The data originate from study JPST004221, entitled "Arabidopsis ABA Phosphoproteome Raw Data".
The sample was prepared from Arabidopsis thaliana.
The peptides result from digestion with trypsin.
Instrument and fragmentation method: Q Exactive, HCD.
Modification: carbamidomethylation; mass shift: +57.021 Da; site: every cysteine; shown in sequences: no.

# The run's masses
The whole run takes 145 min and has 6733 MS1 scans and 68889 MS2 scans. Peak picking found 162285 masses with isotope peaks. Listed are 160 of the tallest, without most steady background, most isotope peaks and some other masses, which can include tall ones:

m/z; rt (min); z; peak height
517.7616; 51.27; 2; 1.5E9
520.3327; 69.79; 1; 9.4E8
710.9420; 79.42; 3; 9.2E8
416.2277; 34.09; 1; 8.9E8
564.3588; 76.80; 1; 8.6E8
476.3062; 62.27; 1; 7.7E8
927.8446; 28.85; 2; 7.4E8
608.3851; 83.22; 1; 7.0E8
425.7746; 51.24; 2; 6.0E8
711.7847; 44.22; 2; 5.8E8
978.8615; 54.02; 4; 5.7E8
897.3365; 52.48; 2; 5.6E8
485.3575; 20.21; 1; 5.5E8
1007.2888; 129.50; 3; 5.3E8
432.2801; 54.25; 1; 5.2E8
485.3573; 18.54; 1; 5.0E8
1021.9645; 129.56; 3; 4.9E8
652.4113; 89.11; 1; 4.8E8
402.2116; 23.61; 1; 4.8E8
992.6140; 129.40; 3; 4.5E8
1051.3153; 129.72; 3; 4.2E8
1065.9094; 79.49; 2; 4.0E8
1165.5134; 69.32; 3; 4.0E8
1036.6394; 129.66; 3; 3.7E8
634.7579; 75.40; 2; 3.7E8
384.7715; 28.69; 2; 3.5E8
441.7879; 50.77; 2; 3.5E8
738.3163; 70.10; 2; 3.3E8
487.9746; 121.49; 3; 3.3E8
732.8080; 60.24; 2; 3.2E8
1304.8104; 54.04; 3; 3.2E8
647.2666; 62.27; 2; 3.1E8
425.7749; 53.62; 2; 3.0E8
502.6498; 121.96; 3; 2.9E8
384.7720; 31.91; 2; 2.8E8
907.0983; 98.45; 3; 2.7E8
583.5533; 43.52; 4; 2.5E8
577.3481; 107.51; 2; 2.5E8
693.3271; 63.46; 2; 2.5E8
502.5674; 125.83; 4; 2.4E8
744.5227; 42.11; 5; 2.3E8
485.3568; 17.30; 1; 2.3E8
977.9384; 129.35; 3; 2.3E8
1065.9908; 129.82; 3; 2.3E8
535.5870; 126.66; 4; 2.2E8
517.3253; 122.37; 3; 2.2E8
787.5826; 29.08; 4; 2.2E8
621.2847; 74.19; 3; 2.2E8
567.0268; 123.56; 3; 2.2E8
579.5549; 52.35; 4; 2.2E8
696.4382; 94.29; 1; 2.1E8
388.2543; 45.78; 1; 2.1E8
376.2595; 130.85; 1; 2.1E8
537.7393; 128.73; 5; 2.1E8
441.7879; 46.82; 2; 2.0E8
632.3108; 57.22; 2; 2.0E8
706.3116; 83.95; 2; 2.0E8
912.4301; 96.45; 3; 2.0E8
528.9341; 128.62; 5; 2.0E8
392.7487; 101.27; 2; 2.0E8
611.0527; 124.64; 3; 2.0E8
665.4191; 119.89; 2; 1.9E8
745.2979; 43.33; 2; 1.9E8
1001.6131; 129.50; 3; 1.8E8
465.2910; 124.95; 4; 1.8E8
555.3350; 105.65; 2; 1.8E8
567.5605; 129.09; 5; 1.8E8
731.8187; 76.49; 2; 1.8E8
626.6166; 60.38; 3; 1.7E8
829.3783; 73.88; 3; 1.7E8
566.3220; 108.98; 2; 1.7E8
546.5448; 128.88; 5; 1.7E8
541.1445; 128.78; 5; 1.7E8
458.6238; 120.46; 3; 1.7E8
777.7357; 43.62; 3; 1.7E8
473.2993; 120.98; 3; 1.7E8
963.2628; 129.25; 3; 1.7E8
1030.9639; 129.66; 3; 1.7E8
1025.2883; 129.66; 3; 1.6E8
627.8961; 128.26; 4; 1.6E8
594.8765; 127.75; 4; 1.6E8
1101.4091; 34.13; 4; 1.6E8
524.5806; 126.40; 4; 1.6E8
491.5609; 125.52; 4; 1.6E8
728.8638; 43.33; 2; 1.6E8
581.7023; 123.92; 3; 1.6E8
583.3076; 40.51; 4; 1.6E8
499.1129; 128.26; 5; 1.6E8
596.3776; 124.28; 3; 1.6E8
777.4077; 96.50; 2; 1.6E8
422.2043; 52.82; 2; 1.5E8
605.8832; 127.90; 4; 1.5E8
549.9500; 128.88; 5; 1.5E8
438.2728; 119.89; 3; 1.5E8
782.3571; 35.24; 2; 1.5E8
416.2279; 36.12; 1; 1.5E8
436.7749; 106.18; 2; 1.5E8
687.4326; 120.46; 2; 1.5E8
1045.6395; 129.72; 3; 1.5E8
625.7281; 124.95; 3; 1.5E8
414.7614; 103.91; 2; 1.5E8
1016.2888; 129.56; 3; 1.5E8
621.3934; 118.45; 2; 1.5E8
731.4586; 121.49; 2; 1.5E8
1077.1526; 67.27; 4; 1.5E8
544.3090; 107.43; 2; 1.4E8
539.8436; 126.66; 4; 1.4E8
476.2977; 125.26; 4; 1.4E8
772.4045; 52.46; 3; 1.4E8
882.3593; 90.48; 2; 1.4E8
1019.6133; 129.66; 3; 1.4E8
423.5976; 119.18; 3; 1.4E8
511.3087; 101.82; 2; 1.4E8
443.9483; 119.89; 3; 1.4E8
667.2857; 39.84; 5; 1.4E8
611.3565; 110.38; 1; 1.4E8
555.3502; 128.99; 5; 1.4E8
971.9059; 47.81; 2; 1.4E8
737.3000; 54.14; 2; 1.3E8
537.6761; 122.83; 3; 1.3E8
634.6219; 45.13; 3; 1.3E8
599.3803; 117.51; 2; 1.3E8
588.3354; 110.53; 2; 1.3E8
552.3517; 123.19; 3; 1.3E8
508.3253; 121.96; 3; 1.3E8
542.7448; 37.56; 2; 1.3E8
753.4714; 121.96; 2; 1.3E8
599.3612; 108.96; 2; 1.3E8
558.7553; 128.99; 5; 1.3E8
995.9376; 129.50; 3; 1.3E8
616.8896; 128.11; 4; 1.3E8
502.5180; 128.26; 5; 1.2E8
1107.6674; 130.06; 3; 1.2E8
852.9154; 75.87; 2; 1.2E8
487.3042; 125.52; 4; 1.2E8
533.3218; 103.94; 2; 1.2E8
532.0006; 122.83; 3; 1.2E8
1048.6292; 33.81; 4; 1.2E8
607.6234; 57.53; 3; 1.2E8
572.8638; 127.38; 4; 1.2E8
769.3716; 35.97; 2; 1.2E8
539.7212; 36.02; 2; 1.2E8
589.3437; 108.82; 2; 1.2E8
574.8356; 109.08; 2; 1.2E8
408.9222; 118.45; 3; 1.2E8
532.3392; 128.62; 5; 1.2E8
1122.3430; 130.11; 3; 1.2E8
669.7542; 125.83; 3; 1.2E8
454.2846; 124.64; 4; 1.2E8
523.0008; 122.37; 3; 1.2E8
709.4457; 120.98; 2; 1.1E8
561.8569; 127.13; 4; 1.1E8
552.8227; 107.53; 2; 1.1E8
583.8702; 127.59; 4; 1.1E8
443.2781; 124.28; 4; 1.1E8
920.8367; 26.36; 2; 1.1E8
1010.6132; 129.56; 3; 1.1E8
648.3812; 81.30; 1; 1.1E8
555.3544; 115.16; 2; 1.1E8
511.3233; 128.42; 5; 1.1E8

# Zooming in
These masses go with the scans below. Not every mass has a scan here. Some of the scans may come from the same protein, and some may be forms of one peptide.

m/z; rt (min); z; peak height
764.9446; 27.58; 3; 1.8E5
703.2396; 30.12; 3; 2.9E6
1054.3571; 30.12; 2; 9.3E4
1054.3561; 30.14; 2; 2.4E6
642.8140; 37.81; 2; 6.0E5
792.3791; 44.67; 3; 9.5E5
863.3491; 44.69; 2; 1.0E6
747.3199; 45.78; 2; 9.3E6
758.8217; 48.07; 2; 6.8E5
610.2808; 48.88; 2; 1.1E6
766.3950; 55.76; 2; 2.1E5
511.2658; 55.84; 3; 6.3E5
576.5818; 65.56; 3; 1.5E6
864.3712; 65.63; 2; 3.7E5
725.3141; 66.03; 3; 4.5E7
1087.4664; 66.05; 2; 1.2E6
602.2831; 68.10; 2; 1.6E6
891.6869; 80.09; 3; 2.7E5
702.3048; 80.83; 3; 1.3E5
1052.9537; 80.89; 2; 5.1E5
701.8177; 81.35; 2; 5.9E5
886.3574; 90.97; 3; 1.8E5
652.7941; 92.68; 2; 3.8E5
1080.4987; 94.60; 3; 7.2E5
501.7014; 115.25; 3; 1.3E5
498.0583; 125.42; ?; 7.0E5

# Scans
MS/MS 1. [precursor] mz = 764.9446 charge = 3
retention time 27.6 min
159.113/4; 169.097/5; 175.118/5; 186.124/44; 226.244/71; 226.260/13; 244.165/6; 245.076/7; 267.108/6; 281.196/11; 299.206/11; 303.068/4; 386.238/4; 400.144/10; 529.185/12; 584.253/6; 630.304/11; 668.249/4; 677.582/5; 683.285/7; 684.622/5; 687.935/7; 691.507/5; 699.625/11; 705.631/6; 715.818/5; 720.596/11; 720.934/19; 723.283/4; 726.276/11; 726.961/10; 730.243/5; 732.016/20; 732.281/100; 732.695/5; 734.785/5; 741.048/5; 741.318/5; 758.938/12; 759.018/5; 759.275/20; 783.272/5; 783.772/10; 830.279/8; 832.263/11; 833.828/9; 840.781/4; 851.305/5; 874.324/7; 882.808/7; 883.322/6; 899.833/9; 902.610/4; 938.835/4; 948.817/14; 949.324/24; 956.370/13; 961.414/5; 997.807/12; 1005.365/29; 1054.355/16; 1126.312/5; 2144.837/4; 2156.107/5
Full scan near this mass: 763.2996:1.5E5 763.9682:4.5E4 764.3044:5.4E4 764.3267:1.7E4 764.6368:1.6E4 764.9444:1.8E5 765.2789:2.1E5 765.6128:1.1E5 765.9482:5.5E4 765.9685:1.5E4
Potential peptides:
- GKLSEDVRS(+79.97)DS(+79.97)EGEDEHED (99%)
From: Ceramide synthase 1 LOH3 (LOH3, Q6NQI8)
Assignments:
| m/z | ion |
|---|---|
| 169.097 | b2-NH3+ |
| 186.124 | b2+ |
| 245.076 | y2-H2O+ |
| 267.108 | internal-EH |
| 281.196 | b3-H2O+ |
| 299.206 | b3+ |
| 386.238 | b4+ |
| 400.144 | y3+ |
| 529.185 | y4+ |
| 584.253 | b10++ |
| 630.304 | b6+ |
| 683.285 | b12-H3PO4++ |
| 732.281 | b12++ |
| 758.938 | precursor-H2O+++ |
| 759.275 | precursor-NH3+++ |
| 783.272 | y13-H3PO4++ |
| 830.279 | y7+ |
| 832.263 | y13++ |
| 833.828 | b15-H3PO4++ |
| 840.781 | y14-H3PO4++ |
| 882.808 | b15++ |
| 938.835 | b16-NH3++ |
| 948.817 | y16-H3PO4++ |
| 949.324 | y16-H3PO4++ isotope |
| 997.807 | y16++ |
| 1005.365 | y17-H3PO4++ |
| 1054.355 | y17++ |
| 1126.312 | y9+ |

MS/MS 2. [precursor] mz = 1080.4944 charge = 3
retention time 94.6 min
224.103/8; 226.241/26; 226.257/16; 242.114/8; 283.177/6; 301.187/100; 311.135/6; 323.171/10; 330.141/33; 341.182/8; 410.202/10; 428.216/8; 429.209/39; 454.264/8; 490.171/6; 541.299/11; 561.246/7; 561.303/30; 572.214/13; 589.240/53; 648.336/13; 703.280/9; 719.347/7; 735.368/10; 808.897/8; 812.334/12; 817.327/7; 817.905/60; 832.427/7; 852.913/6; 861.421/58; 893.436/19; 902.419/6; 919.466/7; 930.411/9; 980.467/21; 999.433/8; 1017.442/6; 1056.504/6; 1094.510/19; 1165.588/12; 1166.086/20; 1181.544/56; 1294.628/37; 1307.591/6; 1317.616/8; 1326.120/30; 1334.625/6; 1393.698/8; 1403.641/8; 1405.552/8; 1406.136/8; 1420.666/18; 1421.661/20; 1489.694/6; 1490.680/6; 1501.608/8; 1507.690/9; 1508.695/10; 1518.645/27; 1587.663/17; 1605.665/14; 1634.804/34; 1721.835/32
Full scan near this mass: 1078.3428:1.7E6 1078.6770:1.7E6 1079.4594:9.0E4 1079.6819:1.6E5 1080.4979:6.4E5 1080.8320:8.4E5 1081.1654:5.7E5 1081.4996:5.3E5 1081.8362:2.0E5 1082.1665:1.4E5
Potential peptides:
- SNQVCPGS(+79.97)PGGGNLISPGSVISNSGTSSPYPGK (99%)
From: Hydroxyproline-rich glycoprotein family protein (AXX17_At5g51310, A0A178UT07)
Assignments:
| m/z | ion |
|---|---|
| 224.103 | internal-SPG-H2O |
| 242.114 | internal-SPG |
| 283.177 | y3-H2O+ |
| 301.187 | y3+ |
| 330.141 | b3+ |
| 341.182 | internal-PGSV |
| 410.202 | y8-NH3++ |
| 429.209 | b4+ |
| 454.264 | internal-PGSVI |
| 541.299 | internal-PGSVIS |
| 561.246 | a5+ |
| 561.303 | y5+ |
| 572.214 | b5-NH3+ |
| 589.240 | b5+ |
| 648.336 | y6+ |
| 735.368 | y7+ |
| 808.897 | y17-H2O++ |
| 812.334 | b8-H3PO4+ |
| 817.905 | y17++ |
| 852.913 | y18-NH3++ |
| 861.421 | y18++ |
| 893.436 | y9+ |
| 980.467 | y10+ |
| 1094.510 | y11+ |
| 1165.588 | y25++ |
| 1166.086 | y25++ isotope |
| 1181.544 | y12+ |
| 1294.628 | y13+ |
| 1307.591 | b14-H3PO4+ |
| 1317.616 | y28-NH3++ |
| 1326.120 | y28++ |
| 1393.698 | y14+ |
| 1405.552 | b14+ |
| 1406.136 | y29++ |
| 1420.666 | b15-H3PO4+ |
| 1421.661 | b15-H3PO4+ isotope |
| 1501.608 | b15-NH3+ |
| 1507.690 | b16-H3PO4+ |
| 1508.695 | b16-H3PO4+ isotope |
| 1518.645 | b15+ |
| 1587.663 | b16-H2O+ |
| 1605.665 | b16+ |
| 1634.804 | y17+ |
| 1721.835 | y18+ |

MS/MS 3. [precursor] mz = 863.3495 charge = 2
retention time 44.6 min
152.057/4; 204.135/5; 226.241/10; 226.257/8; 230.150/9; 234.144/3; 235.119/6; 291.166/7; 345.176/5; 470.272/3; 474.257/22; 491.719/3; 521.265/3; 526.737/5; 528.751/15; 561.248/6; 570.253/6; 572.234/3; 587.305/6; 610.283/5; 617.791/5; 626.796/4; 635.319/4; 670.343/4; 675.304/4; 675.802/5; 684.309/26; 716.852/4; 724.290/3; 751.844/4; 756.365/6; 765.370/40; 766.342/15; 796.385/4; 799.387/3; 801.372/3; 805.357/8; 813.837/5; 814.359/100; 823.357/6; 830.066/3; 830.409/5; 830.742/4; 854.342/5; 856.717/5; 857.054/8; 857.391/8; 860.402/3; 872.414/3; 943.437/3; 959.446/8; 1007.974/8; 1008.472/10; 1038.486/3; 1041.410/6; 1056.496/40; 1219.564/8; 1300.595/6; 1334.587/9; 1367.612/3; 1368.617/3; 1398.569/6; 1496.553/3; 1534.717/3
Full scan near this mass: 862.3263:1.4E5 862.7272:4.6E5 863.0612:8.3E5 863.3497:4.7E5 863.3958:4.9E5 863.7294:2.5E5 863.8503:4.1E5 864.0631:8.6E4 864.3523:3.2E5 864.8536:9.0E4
Potential peptides:
- TKDELT(+79.97)EEES(+79.97)LSGK (90%)
- TKDELT(+79.97)EEESLS(+79.97)GK (5%)
Same sequence; the site is what is uncertain.
From: Probable aquaporin PIP2-6 (PIP2-6, Q9ZV07)
Assignments, assuming the first:
| m/z | ion |
|---|---|
| 204.135 | y2+ |
| 230.150 | b2+ |
| 291.166 | y3+ |
| 345.176 | b3+ |
| 587.305 | b5+ |
| 670.343 | b6-H3PO4+ |
| 799.387 | b7-H3PO4+ |
| 814.359 | precursor-H3PO4++ |
| 854.342 | precursor-H2O++ |
| 860.402 | y8-H3PO4+ |
| 1041.410 | y9-H3PO4+ |
| 1398.569 | y12-H3PO4+ |
| 1496.553 | y12+ |

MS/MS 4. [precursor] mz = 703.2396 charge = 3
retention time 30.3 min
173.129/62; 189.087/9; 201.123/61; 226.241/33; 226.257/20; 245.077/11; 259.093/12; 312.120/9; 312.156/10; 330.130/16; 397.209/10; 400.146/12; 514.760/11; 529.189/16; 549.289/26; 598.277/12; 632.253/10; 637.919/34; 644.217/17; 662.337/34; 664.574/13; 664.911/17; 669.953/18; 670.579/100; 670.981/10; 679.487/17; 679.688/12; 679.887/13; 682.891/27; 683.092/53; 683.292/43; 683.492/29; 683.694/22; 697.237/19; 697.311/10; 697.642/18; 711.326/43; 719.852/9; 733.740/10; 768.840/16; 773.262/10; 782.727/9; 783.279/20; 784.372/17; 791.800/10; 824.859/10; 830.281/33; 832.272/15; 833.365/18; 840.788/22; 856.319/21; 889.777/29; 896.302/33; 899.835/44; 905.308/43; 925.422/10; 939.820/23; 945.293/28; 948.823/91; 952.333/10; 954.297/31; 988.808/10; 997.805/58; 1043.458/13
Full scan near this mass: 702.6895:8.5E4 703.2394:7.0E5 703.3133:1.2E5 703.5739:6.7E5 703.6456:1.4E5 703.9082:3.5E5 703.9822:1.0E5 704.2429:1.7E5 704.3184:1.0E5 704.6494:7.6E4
Against scan 1, the neutral mass is about 185.12 Da lighter. Recurring here: scan 1's y3+, y4+, y7+ and y16++. Moved by the same mass: scan 1's b4+ to 201.123 (b2+ here).
Potential peptides:
- LSEDVRS(+79.97)DS(+79.97)EGEDEHED (99%)
From: Ceramide synthase 1 LOH3 (LOH3, Q6NQI8)
Assignments:
| m/z | ion |
|---|---|
| 173.129 | a2+ |
| 201.123 | b2+ |
| 245.077 | y2-H2O+ |
| 312.156 | b3-H2O+ |
| 400.146 | y3+ |
| 529.189 | y4+ |
| 644.217 | y5+ |
| 670.579 | precursor-H3PO4+++ |
| 697.237 | precursor-H2O+++ |
| 733.740 | y12-H3PO4++ |
| 773.262 | y6+ |
| 782.727 | y12++ |
| 783.279 | y13-H3PO4++ |
| 830.281 | y7+ |
| 840.788 | y14-H3PO4++ |
| 889.777 | y14++ |
| 905.308 | y15-H3PO4++ |
| 945.293 | y15-H2O++ |
| 948.823 | y16-H3PO4++ |
| 954.297 | y15++ |
| 988.808 | y16-H2O++ |
| 997.805 | y16++ |

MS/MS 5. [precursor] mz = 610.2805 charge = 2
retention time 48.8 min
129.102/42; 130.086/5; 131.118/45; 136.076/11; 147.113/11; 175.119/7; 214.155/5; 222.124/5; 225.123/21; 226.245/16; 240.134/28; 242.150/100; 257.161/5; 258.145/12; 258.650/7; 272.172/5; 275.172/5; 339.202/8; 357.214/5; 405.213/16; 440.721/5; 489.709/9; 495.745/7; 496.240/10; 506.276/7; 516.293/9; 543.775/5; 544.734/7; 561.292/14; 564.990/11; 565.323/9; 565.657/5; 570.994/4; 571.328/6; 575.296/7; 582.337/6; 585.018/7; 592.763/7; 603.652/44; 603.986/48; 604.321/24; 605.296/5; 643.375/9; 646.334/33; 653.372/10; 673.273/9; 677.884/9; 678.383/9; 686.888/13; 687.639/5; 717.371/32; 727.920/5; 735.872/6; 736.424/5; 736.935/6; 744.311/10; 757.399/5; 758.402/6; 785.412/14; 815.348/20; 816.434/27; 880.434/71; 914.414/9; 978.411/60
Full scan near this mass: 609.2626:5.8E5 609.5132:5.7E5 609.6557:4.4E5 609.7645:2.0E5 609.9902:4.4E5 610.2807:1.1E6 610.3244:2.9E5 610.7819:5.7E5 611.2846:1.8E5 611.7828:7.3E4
Potential peptides:
- LQYAAS(+79.97)AM(+15.99)IR (99%)
From: Brefeldin A-inhibited guanine nucleotide-exchange protein 3 (BIG3, Q9LPC5)
Assignments:
| m/z | ion |
|---|---|
| 136.076 | Y immonium |
| 175.119 | y1+ |
| 214.155 | a2+ |
| 225.123 | b2-NH3+ |
| 242.150 | b2+ |
| 405.213 | b3+ |
| 440.721 | y8-H3PO4++ |
| 489.709 | y8++ |
| 506.276 | y4+ |
| 544.734 | y9-H2O++ |
| 561.292 | precursor-H3PO4++ |
| 575.296 | y5-H3PO4+ |
| 646.334 | y6-H3PO4+ |
| 673.273 | y5+ |
| 717.371 | y7-H3PO4+ |
| 744.311 | y6+ |
| 815.348 | y7+ |
| 880.434 | y8-H3PO4+ |
| 914.414 | y8-CH4SO+ |
| 978.411 | y8+ |

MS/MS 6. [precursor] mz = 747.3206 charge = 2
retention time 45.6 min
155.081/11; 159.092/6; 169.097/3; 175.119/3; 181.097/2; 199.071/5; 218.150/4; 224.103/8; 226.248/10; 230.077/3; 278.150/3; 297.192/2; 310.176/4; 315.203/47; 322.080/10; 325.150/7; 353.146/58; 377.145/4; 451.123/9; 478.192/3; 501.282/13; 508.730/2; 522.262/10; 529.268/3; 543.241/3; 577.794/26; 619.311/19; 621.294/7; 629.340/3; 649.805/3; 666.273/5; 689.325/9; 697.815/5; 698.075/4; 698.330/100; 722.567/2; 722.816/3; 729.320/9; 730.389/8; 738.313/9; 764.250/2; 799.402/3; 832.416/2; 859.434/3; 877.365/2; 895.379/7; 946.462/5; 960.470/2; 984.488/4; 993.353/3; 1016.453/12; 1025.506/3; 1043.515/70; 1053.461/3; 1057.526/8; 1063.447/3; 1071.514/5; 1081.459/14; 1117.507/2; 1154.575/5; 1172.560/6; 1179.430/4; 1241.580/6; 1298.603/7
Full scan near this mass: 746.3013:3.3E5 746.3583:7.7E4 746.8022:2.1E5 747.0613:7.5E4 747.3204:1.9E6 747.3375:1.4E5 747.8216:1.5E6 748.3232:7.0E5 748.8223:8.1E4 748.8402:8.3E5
Potential peptides:
- PGS(+79.97)EPSETQWPAK (99%)
From: Alanine--tRNA ligase (ALATS, P36428)
Assignments:
| m/z | ion |
|---|---|
| 155.081 | b2+ |
| 159.092 | W immonium |
| 169.097 | internal-PA |
| 218.150 | y2+ |
| 224.103 | b3-H3PO4+ |
| 297.192 | y3-H2O+ |
| 315.203 | y3+ |
| 322.080 | b3+ |
| 353.146 | b4-H3PO4+ |
| 451.123 | b4+ |
| 501.282 | y4+ |
| 522.262 | y9++ |
| 543.241 | internal-PSETQ |
| 621.294 | y11-H3PO4++ |
| 629.340 | y5+ |
| 649.805 | y12-H3PO4++ |
| 666.273 | b7-H3PO4+ |
| 698.330 | precursor-H3PO4++ |
| 729.320 | internal-PSETQW |
| 730.389 | y6+ |
| 738.313 | precursor-H2O++ |
| 764.250 | b7+ |
| 859.434 | y7+ |
| 895.379 | b9-H3PO4+ |
| 946.462 | y8+ |
| 993.353 | b9+ |
| 1025.506 | y9-H2O+ |
| 1043.515 | y9+ |
| 1081.459 | b10-H3PO4+ |
| 1172.560 | y10+ |
| 1179.430 | b10+ |
| 1241.580 | y11-H3PO4+ |
| 1298.603 | y12-H3PO4+ |

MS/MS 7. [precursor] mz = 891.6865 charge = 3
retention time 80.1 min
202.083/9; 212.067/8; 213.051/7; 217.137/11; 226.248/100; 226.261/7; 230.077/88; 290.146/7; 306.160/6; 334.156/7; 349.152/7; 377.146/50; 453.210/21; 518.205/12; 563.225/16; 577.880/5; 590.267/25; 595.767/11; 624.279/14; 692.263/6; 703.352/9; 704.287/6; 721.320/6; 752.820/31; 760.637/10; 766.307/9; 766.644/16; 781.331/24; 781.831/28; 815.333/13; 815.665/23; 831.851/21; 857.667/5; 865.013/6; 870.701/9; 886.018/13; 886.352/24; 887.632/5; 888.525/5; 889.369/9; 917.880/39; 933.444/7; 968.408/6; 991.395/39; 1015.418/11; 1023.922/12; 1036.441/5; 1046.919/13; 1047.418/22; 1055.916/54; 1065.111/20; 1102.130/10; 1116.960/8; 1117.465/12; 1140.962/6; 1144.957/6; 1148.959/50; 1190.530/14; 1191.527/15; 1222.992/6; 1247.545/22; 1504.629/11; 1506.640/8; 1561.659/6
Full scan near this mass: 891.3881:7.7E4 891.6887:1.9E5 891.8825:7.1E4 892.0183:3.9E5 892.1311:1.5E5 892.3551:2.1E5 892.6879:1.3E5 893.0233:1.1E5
Potential peptides:
- DNFWEM(+15.99)GDTGPCGPCTEIHYDR (99%)
From: Alanine--tRNA ligase (ALATS, P36428)
Assignments:
| m/z | ion |
|---|---|
| 202.083 | a2+ |
| 212.067 | b2-H2O+ |
| 213.051 | b2-NH3+ |
| 230.077 | b2+ |
| 290.146 | y2+ |
| 306.160 | internal-FW-CO |
| 334.156 | internal-FW |
| 349.152 | a3+ |
| 377.146 | b3+ |
| 453.210 | y3+ |
| 563.225 | b4+ |
| 590.267 | y4+ |
| 595.767 | y9++ |
| 624.279 | y10++ |
| 692.263 | b5+ |
| 703.352 | y5+ |
| 704.287 | y11++ |
| 752.820 | y12++ |
| 766.307 | y19+++ |
| 766.644 | y19+++ isotope |
| 781.331 | y13++ |
| 781.831 | y13++ isotope |
| 815.333 | y20+++ |
| 815.665 | y20+++ isotope |
| 831.851 | y14++ |
| 886.018 | precursor-NH3+++ |
| 886.352 | precursor-NH3+++ isotope |
| 889.369 | y15++ |
| 917.880 | y16++ |
| 933.444 | y7+ |
| 991.395 | y17++ |
| 1023.922 | y18-CH4SO++ |
| 1046.919 | y18-H2O++ |
| 1047.418 | y18-H2O++ isotope |
| 1055.916 | y18++ |
| 1116.960 | y19-CH4SO++ |
| 1117.465 | y19-CH4SO++ isotope |
| 1148.959 | y19++ |
| 1190.530 | y9+ |
| 1191.527 | y9+ isotope |
| 1247.545 | y10+ |
| 1504.629 | y12+ |
| 1561.659 | y13+ |

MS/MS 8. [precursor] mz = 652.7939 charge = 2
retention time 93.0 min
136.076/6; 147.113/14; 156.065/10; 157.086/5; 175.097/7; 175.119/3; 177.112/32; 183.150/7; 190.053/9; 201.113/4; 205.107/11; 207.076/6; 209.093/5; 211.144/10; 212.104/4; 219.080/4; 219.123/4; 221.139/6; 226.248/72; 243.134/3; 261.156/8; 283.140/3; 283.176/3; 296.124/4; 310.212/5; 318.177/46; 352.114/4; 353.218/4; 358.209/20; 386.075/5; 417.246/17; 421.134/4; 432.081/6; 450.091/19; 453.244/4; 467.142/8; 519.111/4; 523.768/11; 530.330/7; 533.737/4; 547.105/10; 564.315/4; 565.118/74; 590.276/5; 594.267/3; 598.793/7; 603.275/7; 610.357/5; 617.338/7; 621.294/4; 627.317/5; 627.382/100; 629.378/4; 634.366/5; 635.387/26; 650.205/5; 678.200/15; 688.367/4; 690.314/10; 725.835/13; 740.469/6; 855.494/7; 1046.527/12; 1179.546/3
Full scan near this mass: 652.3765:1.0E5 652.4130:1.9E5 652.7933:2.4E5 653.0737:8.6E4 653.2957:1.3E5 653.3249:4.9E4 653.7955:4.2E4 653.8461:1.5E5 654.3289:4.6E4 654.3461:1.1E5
Potential peptides: unidentified

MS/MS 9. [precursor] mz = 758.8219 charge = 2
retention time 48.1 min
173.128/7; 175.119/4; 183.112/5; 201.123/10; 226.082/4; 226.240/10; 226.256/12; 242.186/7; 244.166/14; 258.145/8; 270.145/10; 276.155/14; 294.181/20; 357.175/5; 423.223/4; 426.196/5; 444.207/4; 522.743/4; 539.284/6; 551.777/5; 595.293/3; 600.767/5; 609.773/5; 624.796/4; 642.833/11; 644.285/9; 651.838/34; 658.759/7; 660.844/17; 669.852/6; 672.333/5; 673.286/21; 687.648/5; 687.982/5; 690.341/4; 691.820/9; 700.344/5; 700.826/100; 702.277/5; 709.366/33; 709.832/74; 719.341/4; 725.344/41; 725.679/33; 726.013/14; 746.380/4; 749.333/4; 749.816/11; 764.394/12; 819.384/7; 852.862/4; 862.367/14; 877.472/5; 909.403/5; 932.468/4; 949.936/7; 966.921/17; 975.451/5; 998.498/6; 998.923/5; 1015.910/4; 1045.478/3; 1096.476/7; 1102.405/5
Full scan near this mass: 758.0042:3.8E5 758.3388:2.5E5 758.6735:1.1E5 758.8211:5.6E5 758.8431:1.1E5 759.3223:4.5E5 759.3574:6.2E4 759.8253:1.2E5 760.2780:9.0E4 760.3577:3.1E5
Potential peptides:
- LSSSS(+79.97)IGSS(+79.97)KEFK (40%)
- LSSSS(+79.97)IGS(+79.97)SKEFK (25%)
- LSS(+79.97)SSIGSS(+79.97)KEFK (15%)
- LSS(+79.97)SSIGS(+79.97)SKEFK (10%)
Same sequence; the site is what is uncertain.
From: Hydroxyproline-rich glycoprotein family protein (AXX17_At5g51310, A0A178UT07)
Assignments, assuming the first:
| m/z | ion |
|---|---|
| 173.128 | a2+ |
| 183.112 | b2-H2O+ |
| 201.123 | b2+ |
| 258.145 | internal-IGS |
| 270.145 | b3-H2O+ |
| 294.181 | y2+ |
| 357.175 | b4-H2O+ |
| 423.223 | y3+ |
| 444.207 | b5-H3PO4+ |
| 522.743 | y9-H3PO4++ |
| 609.773 | y11-H3PO4++ |
| 658.759 | y11++ |
| 702.277 | y12++ |
| 709.832 | precursor-H3PO4++ |
| 749.816 | precursor-H2O++ |
| 764.394 | y7-H3PO4+ |
| 862.367 | y7+ |
| 877.472 | y8-H3PO4+ |
| 975.451 | y8+ |

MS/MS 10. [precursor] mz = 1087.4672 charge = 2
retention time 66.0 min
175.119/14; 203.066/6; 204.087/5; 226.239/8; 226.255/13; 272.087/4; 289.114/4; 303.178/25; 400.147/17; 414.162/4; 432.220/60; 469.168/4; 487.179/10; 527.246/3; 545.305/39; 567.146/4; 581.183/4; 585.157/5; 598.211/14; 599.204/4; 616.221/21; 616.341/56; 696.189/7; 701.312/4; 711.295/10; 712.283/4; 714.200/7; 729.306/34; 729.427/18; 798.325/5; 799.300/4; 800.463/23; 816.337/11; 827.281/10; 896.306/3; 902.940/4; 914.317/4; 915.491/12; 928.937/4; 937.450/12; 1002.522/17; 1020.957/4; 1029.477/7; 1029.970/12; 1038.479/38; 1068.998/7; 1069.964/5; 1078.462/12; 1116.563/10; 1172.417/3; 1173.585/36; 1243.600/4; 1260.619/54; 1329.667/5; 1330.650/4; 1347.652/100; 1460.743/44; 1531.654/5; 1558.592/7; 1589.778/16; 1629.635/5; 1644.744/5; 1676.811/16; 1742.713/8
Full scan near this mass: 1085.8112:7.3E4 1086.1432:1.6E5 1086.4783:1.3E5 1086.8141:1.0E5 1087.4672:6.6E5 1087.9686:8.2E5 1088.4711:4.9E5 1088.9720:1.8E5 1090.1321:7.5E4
Potential peptides:
- SDS(+79.97)QSELSSGNSDALAIEQR (98%)
From: Brefeldin A-inhibited guanine nucleotide-exchange protein 3 (BIG3, Q9LPC5)
Assignments:
| m/z | ion |
|---|---|
| 175.119 | y1+ |
| 203.066 | b2+ |
| 272.087 | b3-H3PO4+ |
| 303.178 | y2+ |
| 400.147 | b4-H3PO4+ |
| 432.220 | y3+ |
| 487.179 | b5-H3PO4+ |
| 545.305 | y4+ |
| 567.146 | b5-H2O+ |
| 585.157 | b5+ |
| 616.221 | b6-H3PO4+ |
| 616.341 | y5+ |
| 696.189 | b6-H2O+ |
| 714.200 | b6+ |
| 729.306 | b7-H3PO4+ |
| 729.427 | y6+ |
| 800.463 | y7+ |
| 816.337 | b8-H3PO4+ |
| 827.281 | b7+ |
| 896.306 | b8-H2O+ |
| 902.940 | y17++ |
| 914.317 | b8+ |
| 915.491 | y8+ |
| 937.450 | y18-H3PO4++ |
| 1002.522 | y9+ |
| 1038.479 | precursor-H3PO4++ |
| 1078.462 | precursor-H2O++ |
| 1116.563 | y10+ |
| 1172.417 | b11+ |
| 1173.585 | y11+ |
| 1243.600 | y12-NH3+ |
| 1260.619 | y12+ |
| 1347.652 | y13+ |
| 1460.743 | y14+ |
| 1531.654 | b16-H3PO4+ |
| 1558.592 | b15+ |
| 1589.778 | y15+ |
| 1629.635 | b16+ |
| 1644.744 | b17-H3PO4+ |
| 1676.811 | y16+ |
| 1742.713 | b17+ |

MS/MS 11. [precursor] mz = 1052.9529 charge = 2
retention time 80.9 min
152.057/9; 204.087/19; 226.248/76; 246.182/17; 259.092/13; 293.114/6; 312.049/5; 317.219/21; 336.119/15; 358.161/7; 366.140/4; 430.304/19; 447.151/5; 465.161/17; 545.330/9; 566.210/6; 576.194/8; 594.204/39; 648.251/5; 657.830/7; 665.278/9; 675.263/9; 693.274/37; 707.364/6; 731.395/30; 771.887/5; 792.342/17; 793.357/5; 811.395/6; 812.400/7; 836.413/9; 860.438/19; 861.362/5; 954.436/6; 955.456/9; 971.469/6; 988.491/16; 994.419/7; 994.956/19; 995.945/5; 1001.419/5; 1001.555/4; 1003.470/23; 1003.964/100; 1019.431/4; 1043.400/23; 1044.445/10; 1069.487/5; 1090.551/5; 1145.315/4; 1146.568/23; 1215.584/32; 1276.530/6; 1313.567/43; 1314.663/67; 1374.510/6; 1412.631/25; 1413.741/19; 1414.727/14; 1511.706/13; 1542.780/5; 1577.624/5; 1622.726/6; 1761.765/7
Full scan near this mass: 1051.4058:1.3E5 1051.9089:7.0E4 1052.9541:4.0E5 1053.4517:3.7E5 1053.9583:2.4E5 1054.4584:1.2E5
Potential peptides:
- DGYEEVVS(+79.97)GTQEGEDLAVK (99%)
From: Uncharacterized protein F12P21.4 (F12P21.4, Q9C756)
Assignments:
| m/z | ion |
|---|---|
| 246.182 | y2+ |
| 259.092 | internal-EE |
| 293.114 | internal-YE |
| 317.219 | y3+ |
| 336.119 | b3+ |
| 358.161 | internal-EEV |
| 366.140 | internal-VVS(+79.97) |
| 430.304 | y4+ |
| 447.151 | b4-H2O+ |
| 465.161 | b4+ |
| 545.330 | y5+ |
| 566.210 | a5+ |
| 576.194 | b5-H2O+ |
| 594.204 | b5+ |
| 657.830 | y13-H3PO4++ |
| 665.278 | a6+ |
| 675.263 | b6-H2O+ |
| 693.274 | b6+ |
| 707.364 | y14-H3PO4++ |
| 731.395 | y7+ |
| 771.887 | y15-H3PO4++ |
| 792.342 | b7+ |
| 836.413 | y16-H3PO4++ |
| 860.438 | y8+ |
| 861.362 | b8-H3PO4+ |
| 971.469 | y9-NH3+ |
| 988.491 | y9+ |
| 1003.964 | precursor-H3PO4++ |
| 1019.431 | b10-H3PO4+ |
| 1044.445 | precursor-NH3++ |
| 1146.568 | y11+ |
| 1215.584 | y12-H3PO4+ |
| 1276.530 | b12-H3PO4+ |
| 1313.567 | y12+ |
| 1314.663 | y13-H3PO4+ |
| 1374.510 | b12+ |
| 1412.631 | y13+ |
| 1511.706 | y14+ |
| 1542.780 | y15-H3PO4+ |
| 1577.624 | b15-H3PO4+ |
| 1622.726 | y15-H2O+ |

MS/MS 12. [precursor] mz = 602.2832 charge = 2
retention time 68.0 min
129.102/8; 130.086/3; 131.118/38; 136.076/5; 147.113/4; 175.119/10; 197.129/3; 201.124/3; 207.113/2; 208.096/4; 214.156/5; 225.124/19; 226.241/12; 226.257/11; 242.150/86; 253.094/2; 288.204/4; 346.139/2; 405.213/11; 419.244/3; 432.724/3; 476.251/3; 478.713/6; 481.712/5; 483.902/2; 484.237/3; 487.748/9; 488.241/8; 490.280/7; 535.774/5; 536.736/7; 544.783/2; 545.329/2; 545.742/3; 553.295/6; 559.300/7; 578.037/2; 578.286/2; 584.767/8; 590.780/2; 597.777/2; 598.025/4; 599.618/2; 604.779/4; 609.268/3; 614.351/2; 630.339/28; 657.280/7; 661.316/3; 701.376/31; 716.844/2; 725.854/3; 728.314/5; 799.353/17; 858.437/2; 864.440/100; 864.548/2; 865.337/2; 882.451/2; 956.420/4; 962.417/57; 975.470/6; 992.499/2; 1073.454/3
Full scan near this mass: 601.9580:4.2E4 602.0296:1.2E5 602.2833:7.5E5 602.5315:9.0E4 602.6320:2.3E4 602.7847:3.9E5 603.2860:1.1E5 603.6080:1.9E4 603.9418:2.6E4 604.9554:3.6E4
Relative to scan 5, the neutral mass is about 15.99 Da lighter. The peaks in common include scan 5's b2+, b3+ and y1+. Shifted by that mass: that scan's y4+ to 490.280, y5+ to 657.280, y6+ to 728.314, y7+ to 799.353, y8+ to 962.417.
Potential peptides:
- LQYAAS(+79.97)AMIR (99%)
From: Brefeldin A-inhibited guanine nucleotide-exchange protein 3 (BIG3, Q9LPC5)
Assignments:
| m/z | ion |
|---|---|
| 136.076 | Y immonium |
| 175.119 | y1+ |
| 214.156 | a2+ |
| 225.124 | b2-NH3+ |
| 242.150 | b2+ |
| 288.204 | y2+ |
| 405.213 | b3+ |
| 419.244 | y3+ |
| 432.724 | y8-H3PO4++ |
| 476.251 | b4+ |
| 481.712 | y8++ |
| 490.280 | y4+ |
| 536.736 | y9-H2O++ |
| 545.742 | y9++ |
| 553.295 | precursor-H3PO4++ |
| 559.300 | y5-H3PO4+ |
| 630.339 | y6-H3PO4+ |
| 657.280 | y5+ |
| 701.376 | y7-H3PO4+ |
| 728.314 | y6+ |
| 799.353 | y7+ |
| 864.440 | y8-H3PO4+ |
| 962.417 | y8+ |
| 992.499 | y9-H3PO4+ |
| 1073.454 | y9-NH3+ |

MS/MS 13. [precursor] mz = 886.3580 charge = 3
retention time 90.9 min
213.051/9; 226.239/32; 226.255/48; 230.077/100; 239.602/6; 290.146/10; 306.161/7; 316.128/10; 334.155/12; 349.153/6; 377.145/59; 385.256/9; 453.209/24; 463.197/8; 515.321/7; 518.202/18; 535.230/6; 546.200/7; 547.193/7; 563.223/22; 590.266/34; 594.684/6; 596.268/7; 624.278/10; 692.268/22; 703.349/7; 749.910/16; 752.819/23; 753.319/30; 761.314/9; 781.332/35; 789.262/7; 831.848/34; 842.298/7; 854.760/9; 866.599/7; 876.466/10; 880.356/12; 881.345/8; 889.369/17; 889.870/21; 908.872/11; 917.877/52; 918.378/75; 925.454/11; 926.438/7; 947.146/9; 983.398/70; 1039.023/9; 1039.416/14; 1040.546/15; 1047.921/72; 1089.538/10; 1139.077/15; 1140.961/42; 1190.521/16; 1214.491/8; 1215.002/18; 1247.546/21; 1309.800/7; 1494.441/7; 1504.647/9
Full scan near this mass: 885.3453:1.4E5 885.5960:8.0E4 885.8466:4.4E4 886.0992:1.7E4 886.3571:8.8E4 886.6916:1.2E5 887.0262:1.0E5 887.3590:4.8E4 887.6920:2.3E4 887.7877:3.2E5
Relative to scan 7, the neutral mass is about 15.99 Da lighter. Recurring here: that scan's y10+, y10++, y12+, y12++, y13++, y14++, y15++ and y16++. Moved by the same mass, divided by the ion's charge: scan 7's y17++ to 983.398, y18++ to 1047.921, y19++ to 1140.961.
Potential peptides:
- DNFWEMGDTGPCGPCTEIHYDR (99%)
From: Alanine--tRNA ligase (ALATS, P36428)
Assignments:
| m/z | ion |
|---|---|
| 213.051 | b2-NH3+ |
| 230.077 | b2+ |
| 290.146 | y2+ |
| 306.161 | internal-FW-CO |
| 316.128 | internal-WE |
| 334.155 | internal-FW |
| 349.153 | a3+ |
| 377.145 | b3+ |
| 453.209 | y3+ |
| 463.197 | internal-FWE |
| 535.230 | a4+ |
| 546.200 | b4-NH3+ |
| 563.223 | b4+ |
| 590.266 | y4+ |
| 624.278 | y10++ |
| 692.268 | b5+ |
| 703.349 | y5+ |
| 752.819 | y12++ |
| 753.319 | y12++ isotope |
| 781.332 | y13++ |
| 831.848 | y14++ |
| 880.356 | precursor-H2O+++ |
| 889.369 | y15++ |
| 889.870 | y15++ isotope |
| 908.872 | y16-H2O++ |
| 917.877 | y16++ |
| 918.378 | y16++ isotope |
| 983.398 | y17++ |
| 1039.416 | y18-NH3++ |
| 1047.921 | y18++ |
| 1140.961 | y19++ |
| 1190.521 | y9+ |
| 1214.491 | y20++ |
| 1215.002 | y20++ isotope |
| 1247.546 | y10+ |
| 1504.647 | y12+ |

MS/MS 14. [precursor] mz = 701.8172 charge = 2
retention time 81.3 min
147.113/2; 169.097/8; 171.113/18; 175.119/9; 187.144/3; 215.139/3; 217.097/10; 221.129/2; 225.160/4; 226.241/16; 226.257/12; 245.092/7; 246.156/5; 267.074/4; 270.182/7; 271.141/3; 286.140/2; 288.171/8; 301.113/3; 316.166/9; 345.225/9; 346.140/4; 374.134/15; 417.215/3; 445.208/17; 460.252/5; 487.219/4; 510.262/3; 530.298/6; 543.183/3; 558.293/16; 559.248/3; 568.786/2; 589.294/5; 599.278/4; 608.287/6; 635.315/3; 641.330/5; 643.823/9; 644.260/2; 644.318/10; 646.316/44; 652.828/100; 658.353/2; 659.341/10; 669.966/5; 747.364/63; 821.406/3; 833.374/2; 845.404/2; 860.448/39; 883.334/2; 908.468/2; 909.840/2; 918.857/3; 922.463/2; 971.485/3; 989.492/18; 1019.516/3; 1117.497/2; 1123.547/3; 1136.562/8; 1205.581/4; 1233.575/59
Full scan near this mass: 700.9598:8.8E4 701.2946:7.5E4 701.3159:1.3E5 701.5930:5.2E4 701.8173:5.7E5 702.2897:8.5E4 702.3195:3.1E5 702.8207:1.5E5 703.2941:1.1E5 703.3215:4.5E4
Potential peptides:
- VS(+79.97)FELTGEDVAR (99%)
From: Hydroxyproline-rich glycoprotein family protein (AXX17_At5g51310, A0A178UT07)
Assignments:
| m/z | ion |
|---|---|
| 169.097 | b2-H3PO4+ |
| 171.113 | internal-VA |
| 175.119 | y1+ |
| 187.144 | internal-LT-CO |
| 215.139 | internal-LT |
| 246.156 | y2+ |
| 267.074 | b2+ |
| 286.140 | internal-DVA |
| 316.166 | b3-H3PO4+ |
| 345.225 | y3+ |
| 445.208 | b4-H3PO4+ |
| 460.252 | y4+ |
| 543.183 | b4+ |
| 558.293 | b5-H3PO4+ |
| 568.786 | y10++ |
| 589.294 | y5+ |
| 646.316 | y6+ |
| 652.828 | precursor-H3PO4++ |
| 659.341 | b6-H3PO4+ |
| 747.364 | y7+ |
| 845.404 | b8-H3PO4+ |
| 860.448 | y8+ |
| 971.485 | y9-H2O+ |
| 989.492 | y9+ |
| 1136.562 | y10+ |
| 1205.581 | y11-H3PO4+ |

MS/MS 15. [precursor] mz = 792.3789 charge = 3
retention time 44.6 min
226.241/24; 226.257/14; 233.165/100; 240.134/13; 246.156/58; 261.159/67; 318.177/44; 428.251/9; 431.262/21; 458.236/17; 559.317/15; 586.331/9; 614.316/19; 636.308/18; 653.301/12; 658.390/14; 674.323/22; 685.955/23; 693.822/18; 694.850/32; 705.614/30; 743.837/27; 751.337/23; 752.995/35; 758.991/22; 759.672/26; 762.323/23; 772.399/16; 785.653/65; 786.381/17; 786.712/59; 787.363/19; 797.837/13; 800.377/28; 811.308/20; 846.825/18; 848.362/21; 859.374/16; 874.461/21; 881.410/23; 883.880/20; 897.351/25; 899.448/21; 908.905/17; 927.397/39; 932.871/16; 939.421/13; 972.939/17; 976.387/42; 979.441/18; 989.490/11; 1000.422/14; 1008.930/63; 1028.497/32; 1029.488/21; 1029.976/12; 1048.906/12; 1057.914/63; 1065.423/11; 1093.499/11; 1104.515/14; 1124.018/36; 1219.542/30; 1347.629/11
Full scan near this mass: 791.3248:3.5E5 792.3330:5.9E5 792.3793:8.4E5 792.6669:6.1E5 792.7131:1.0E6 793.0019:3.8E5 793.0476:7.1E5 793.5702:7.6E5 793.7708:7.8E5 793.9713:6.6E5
Potential peptides:
- KGELADGEVEKDDDSEVQIGNK (99%)
From: Brefeldin A-inhibited guanine nucleotide-exchange protein 3 (BIG3, Q9LPC5)
Assignments:
| m/z | ion |
|---|---|
| 261.159 | y2+ |
| 318.177 | y3+ |
| 428.251 | b4+ |
| 431.262 | y4+ |
| 559.317 | y5+ |
| 614.316 | b6+ |
| 636.308 | b12++ |
| 658.390 | y6+ |
| 674.323 | y12++ |
| 693.822 | b13++ |
| 751.337 | b14++ |
| 786.381 | precursor-H2O+++ |
| 800.377 | b8+ |
| 859.374 | b16++ |
| 874.461 | y8+ |
| 881.410 | y16++ |
| 899.448 | b9+ |
| 908.905 | b17++ |
| 972.939 | b18++ |
| 989.490 | y9+ |
| 1028.497 | b10+ |
| 1029.488 | b19++ |
| 1104.515 | y10+ |
| 1124.018 | y21++ |
| 1219.542 | y11+ |
| 1347.629 | y12+ |

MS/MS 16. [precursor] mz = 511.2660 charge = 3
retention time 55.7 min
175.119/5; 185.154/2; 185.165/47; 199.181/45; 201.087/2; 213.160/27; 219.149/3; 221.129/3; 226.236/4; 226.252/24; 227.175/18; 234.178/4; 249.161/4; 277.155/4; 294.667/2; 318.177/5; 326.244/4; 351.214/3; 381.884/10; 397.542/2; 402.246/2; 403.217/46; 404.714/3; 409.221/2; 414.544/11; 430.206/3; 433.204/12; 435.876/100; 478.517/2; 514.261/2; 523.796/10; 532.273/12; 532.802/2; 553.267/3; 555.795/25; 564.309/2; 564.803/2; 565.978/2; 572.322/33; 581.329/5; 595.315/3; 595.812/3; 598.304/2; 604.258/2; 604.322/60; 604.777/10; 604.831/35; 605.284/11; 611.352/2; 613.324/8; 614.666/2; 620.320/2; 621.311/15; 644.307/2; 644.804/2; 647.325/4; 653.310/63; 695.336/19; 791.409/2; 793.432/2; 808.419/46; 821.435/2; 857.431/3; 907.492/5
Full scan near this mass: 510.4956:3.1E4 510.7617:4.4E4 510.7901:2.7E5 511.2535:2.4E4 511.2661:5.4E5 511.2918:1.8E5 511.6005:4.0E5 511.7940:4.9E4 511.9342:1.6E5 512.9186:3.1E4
Potential peptides:
- LLPPRPAS(+79.97)AM(+15.99)NLR (99%)
From: Magnesium transporter MRS2-1 (MRS2-1, Q9S9N4)
Assignments:
| m/z | ion |
|---|---|
| 175.119 | y1+ |
| 199.181 | a2+ |
| 227.175 | b2+ |
| 351.214 | internal-PPR |
| 402.246 | y3+ |
| 435.876 | y11+++ |
| 555.795 | y10-H3PO4++ |
| 604.322 | y11-H3PO4++ |
| 620.320 | y5+ |
| 621.311 | y11-CH4SO++ |
| 644.307 | y11-H2O++ |
| 644.804 | y11-H2O++ isotope |
| 653.310 | y11++ |
| 857.431 | y8-H3PO4+ |

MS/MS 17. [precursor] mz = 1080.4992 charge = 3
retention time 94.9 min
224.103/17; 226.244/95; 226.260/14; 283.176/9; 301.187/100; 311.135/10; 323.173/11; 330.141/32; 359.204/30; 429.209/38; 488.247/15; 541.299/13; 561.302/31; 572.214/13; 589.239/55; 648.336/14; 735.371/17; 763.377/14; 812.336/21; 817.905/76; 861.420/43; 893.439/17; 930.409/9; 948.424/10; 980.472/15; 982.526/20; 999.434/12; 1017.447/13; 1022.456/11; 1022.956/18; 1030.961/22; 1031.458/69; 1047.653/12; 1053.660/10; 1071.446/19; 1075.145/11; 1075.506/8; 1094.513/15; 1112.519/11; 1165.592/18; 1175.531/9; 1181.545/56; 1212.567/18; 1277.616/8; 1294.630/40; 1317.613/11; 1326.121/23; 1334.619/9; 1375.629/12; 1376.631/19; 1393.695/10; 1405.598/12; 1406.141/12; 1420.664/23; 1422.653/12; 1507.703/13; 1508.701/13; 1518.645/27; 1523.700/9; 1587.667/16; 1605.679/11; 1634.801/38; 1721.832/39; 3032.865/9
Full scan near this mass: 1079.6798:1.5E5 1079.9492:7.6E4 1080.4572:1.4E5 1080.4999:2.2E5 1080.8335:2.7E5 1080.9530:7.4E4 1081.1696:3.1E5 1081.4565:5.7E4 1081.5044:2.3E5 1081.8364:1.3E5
The same precursor as scan 2 and at about the same time. Shared peaks include scan 2's y14+, y17+, y17++, y18+, y18++, y25++, y28++ and y29++.
Potential peptides:
- SNQVCPGS(+79.97)PGGGNLISPGSVISNSGTSSPYPGK (99%)
From: Hydroxyproline-rich glycoprotein family protein (AXX17_At5g51310, A0A178UT07)
Assignments:
| m/z | ion |
|---|---|
| 283.176 | y3-H2O+ |
| 301.187 | y3+ |
| 330.141 | b3+ |
| 429.209 | b4+ |
| 541.299 | internal-PGSVIS |
| 561.302 | y5+ |
| 572.214 | b5-NH3+ |
| 589.239 | b5+ |
| 648.336 | y6+ |
| 735.371 | y7+ |
| 812.336 | b8-H3PO4+ |
| 817.905 | y17++ |
| 861.420 | y18++ |
| 893.439 | y9+ |
| 980.472 | y10+ |
| 1094.513 | y11+ |
| 1165.592 | y25++ |
| 1181.545 | y12+ |
| 1294.630 | y13+ |
| 1317.613 | y28-NH3++ |
| 1326.121 | y28++ |
| 1393.695 | y14+ |
| 1406.141 | y29++ |
| 1420.664 | b15-H3PO4+ |
| 1507.703 | b16-H3PO4+ |
| 1508.701 | b16-H3PO4+ isotope |
| 1518.645 | b15+ |
| 1587.667 | b16-H2O+ |
| 1605.679 | b16+ |
| 1634.801 | y17+ |
| 1721.832 | y18+ |

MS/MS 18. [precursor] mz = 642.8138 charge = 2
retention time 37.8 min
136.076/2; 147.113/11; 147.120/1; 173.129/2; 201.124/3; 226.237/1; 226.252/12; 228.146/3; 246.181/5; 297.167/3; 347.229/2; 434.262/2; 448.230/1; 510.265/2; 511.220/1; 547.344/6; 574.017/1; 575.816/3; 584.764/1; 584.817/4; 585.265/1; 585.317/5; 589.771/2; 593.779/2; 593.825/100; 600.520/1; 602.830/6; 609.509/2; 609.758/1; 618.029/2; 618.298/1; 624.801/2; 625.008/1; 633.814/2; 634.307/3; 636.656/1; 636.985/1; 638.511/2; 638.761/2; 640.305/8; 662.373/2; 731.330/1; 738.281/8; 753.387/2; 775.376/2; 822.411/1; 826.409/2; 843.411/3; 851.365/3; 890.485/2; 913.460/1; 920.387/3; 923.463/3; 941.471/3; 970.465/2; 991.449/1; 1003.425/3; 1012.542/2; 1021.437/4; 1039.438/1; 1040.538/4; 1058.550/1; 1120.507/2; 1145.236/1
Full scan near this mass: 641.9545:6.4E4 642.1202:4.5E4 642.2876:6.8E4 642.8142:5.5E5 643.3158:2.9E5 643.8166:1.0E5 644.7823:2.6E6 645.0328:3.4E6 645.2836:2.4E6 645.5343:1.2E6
Potential peptides:
- RAS(+79.97)EVDLSTVK (99%)
From: Fatty acid amide hydrolase (FAAH, Q7XJJ7)
Assignments:
| m/z | ion |
|---|---|
| 147.113 | y1+ |
| 173.129 | internal-LS-CO |
| 201.124 | internal-LS |
| 228.146 | b2+ |
| 246.181 | y2+ |
| 297.167 | b3-H3PO4+ |
| 347.229 | y3+ |
| 434.262 | y4+ |
| 511.220 | b9-H2O++ |
| 547.344 | y5+ |
| 593.825 | precursor-H3PO4++ |
| 633.814 | precursor-H2O++ |
| 634.307 | precursor-NH3++ |
| 640.305 | b6-H3PO4+ |
| 662.373 | y6+ |
| 738.281 | b6+ |
| 753.387 | b7-H3PO4+ |
| 851.365 | b7+ |
| 890.485 | y8+ |
| 920.387 | b8-H2O+ |
| 941.471 | b9-H3PO4+ |
| 1021.437 | b9-H2O+ |
| 1039.438 | b9+ |
| 1040.538 | b10-H3PO4+ |
| 1120.507 | b10-H2O+ |

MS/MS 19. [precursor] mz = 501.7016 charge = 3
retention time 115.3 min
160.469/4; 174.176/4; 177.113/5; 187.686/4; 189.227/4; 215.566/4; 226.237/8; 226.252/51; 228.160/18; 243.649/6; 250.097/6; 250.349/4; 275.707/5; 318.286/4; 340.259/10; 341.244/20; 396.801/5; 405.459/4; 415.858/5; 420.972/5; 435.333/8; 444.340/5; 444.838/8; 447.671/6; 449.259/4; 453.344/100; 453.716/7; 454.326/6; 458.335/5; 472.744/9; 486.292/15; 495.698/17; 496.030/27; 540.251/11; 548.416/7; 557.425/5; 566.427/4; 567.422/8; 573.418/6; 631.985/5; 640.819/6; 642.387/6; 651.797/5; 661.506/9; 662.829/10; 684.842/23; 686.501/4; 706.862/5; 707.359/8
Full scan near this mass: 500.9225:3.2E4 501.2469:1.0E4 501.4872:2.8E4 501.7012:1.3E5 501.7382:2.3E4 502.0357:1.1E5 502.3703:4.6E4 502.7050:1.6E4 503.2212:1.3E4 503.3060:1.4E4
Potential peptides: none found

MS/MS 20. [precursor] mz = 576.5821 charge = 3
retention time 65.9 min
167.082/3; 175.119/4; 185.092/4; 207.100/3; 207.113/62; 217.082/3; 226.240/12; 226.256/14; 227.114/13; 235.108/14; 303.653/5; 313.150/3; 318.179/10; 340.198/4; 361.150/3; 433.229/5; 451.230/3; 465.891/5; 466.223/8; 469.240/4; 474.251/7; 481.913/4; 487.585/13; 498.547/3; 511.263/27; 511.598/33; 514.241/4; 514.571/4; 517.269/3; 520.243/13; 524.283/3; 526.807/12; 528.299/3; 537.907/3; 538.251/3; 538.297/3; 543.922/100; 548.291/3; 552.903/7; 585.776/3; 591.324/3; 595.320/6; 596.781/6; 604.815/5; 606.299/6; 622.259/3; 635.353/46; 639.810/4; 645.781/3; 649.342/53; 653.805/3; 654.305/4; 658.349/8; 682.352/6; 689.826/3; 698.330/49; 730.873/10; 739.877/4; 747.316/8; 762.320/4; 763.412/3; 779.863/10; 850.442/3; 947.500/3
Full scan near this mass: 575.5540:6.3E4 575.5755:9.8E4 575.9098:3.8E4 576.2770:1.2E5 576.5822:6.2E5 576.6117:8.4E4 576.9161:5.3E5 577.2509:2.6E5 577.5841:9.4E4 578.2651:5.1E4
Potential peptides:
- AYGS(+79.97)VRS(+79.97)QLHELHA (99%)
From: Probable aquaporin PIP2-6 (PIP2-6, Q9ZV07)
Assignments:
| m/z | ion |
|---|---|
| 207.113 | a2+ |
| 227.114 | y2+ |
| 235.108 | b2+ |
| 303.653 | y5++ |
| 340.198 | y3+ |
| 361.150 | b4-H3PO4+ |
| 451.230 | y4-H2O+ |
| 469.240 | y4+ |
| 498.547 | y12+++ |
| 543.922 | precursor-H3PO4+++ |
| 552.903 | y13+++ |
| 585.776 | y9++ |
| 606.299 | y5+ |
| 645.781 | b11-H3PO4++ |
| 698.330 | y12-H3PO4++ |
| 747.316 | y12++ |
| 779.863 | y13-H3PO4++ |

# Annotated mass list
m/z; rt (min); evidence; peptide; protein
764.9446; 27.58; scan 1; GKLSEDVRS(+79.97)DS(+79.97)EGEDEHED; LOH3
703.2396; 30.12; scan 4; LSEDVRS(+79.97)DS(+79.97)EGEDEHED; LOH3
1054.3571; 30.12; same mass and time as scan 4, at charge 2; LSEDVRS(+79.97)DS(+79.97)EGEDEHED; LOH3
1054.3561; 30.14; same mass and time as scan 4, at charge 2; LSEDVRS(+79.97)DS(+79.97)EGEDEHED; LOH3
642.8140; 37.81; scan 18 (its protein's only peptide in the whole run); RAS(+79.97)EVDLSTVK; FAAH (rests on one peptide)
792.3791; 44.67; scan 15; KGELADGEVEKDDDSEVQIGNK; BIG3
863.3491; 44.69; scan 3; TKDELT(+79.97)EEES(+79.97)LSGK (site uncertain); PIP2-6
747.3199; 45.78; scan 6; PGS(+79.97)EPSETQWPAK; ALATS
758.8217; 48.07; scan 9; LSSSS(+79.97)IGSS(+79.97)KEFK (site uncertain); Hydroxyproline-rich glycoprotein family protein (A0A178UT07)
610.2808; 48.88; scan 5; LQYAAS(+79.97)AM(+15.99)IR; BIG3
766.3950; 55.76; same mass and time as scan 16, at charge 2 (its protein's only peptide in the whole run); LLPPRPAS(+79.97)AM(+15.99)NLR; MRS2-1 (rests on one peptide)
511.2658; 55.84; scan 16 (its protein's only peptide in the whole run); LLPPRPAS(+79.97)AM(+15.99)NLR; MRS2-1 (rests on one peptide)
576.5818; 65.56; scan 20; AYGS(+79.97)VRS(+79.97)QLHELHA; PIP2-6
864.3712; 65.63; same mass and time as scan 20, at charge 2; AYGS(+79.97)VRS(+79.97)QLHELHA; PIP2-6
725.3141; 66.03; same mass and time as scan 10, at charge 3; SDS(+79.97)QSELSSGNSDALAIEQR; BIG3
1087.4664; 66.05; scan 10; SDS(+79.97)QSELSSGNSDALAIEQR; BIG3
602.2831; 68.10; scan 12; LQYAAS(+79.97)AMIR; BIG3
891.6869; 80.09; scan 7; DNFWEM(+15.99)GDTGPCGPCTEIHYDR; ALATS
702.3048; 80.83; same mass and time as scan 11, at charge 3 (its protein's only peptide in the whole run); DGYEEVVS(+79.97)GTQEGEDLAVK; F12P21.4 (rests on one peptide)
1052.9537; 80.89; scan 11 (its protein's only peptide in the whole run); DGYEEVVS(+79.97)GTQEGEDLAVK; F12P21.4 (rests on one peptide)
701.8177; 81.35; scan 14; VS(+79.97)FELTGEDVAR; Hydroxyproline-rich glycoprotein family protein (A0A178UT07)
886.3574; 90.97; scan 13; DNFWEMGDTGPCGPCTEIHYDR; ALATS
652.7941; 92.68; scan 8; no label; -
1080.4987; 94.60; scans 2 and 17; SNQVCPGS(+79.97)PGGGNLISPGSVISNSGTSSPYPGK; Hydroxyproline-rich glycoprotein family protein (A0A178UT07)
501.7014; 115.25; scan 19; no label; -
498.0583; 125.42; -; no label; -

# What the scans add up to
- Scans 1 and 4: 2 peptides of Ceramide synthase 1 LOH3 (LOH3, Q6NQI8). These scans cover residues 290-308 of its 308 residues.
- Scans 2, 9, 14 and 17: 3 peptides of Hydroxyproline-rich glycoprotein family protein (AXX17_At5g51310, A0A178UT07). These scans cover residues 210-242, 337-348 and 398-410 of its 438 residues.
- Scans 3 and 20: 2 peptides of Probable aquaporin PIP2-6 (PIP2-6, Q9ZV07). These scans cover residues 2-15 and 276-289 of its 289 residues.
- Scans 5, 10, 12 and 15: 3 peptides of Brefeldin A-inhibited guanine nucleotide-exchange protein 3 (BIG3, Q9LPC5). These scans cover residues 314-335, 586-605 and 1016-1025 of its 1750 residues.
- Scans 6, 7 and 13: 2 peptides of Alanine--tRNA ligase (ALATS, P36428). These scans cover residues 50-62 and 226-247 of its 1003 residues.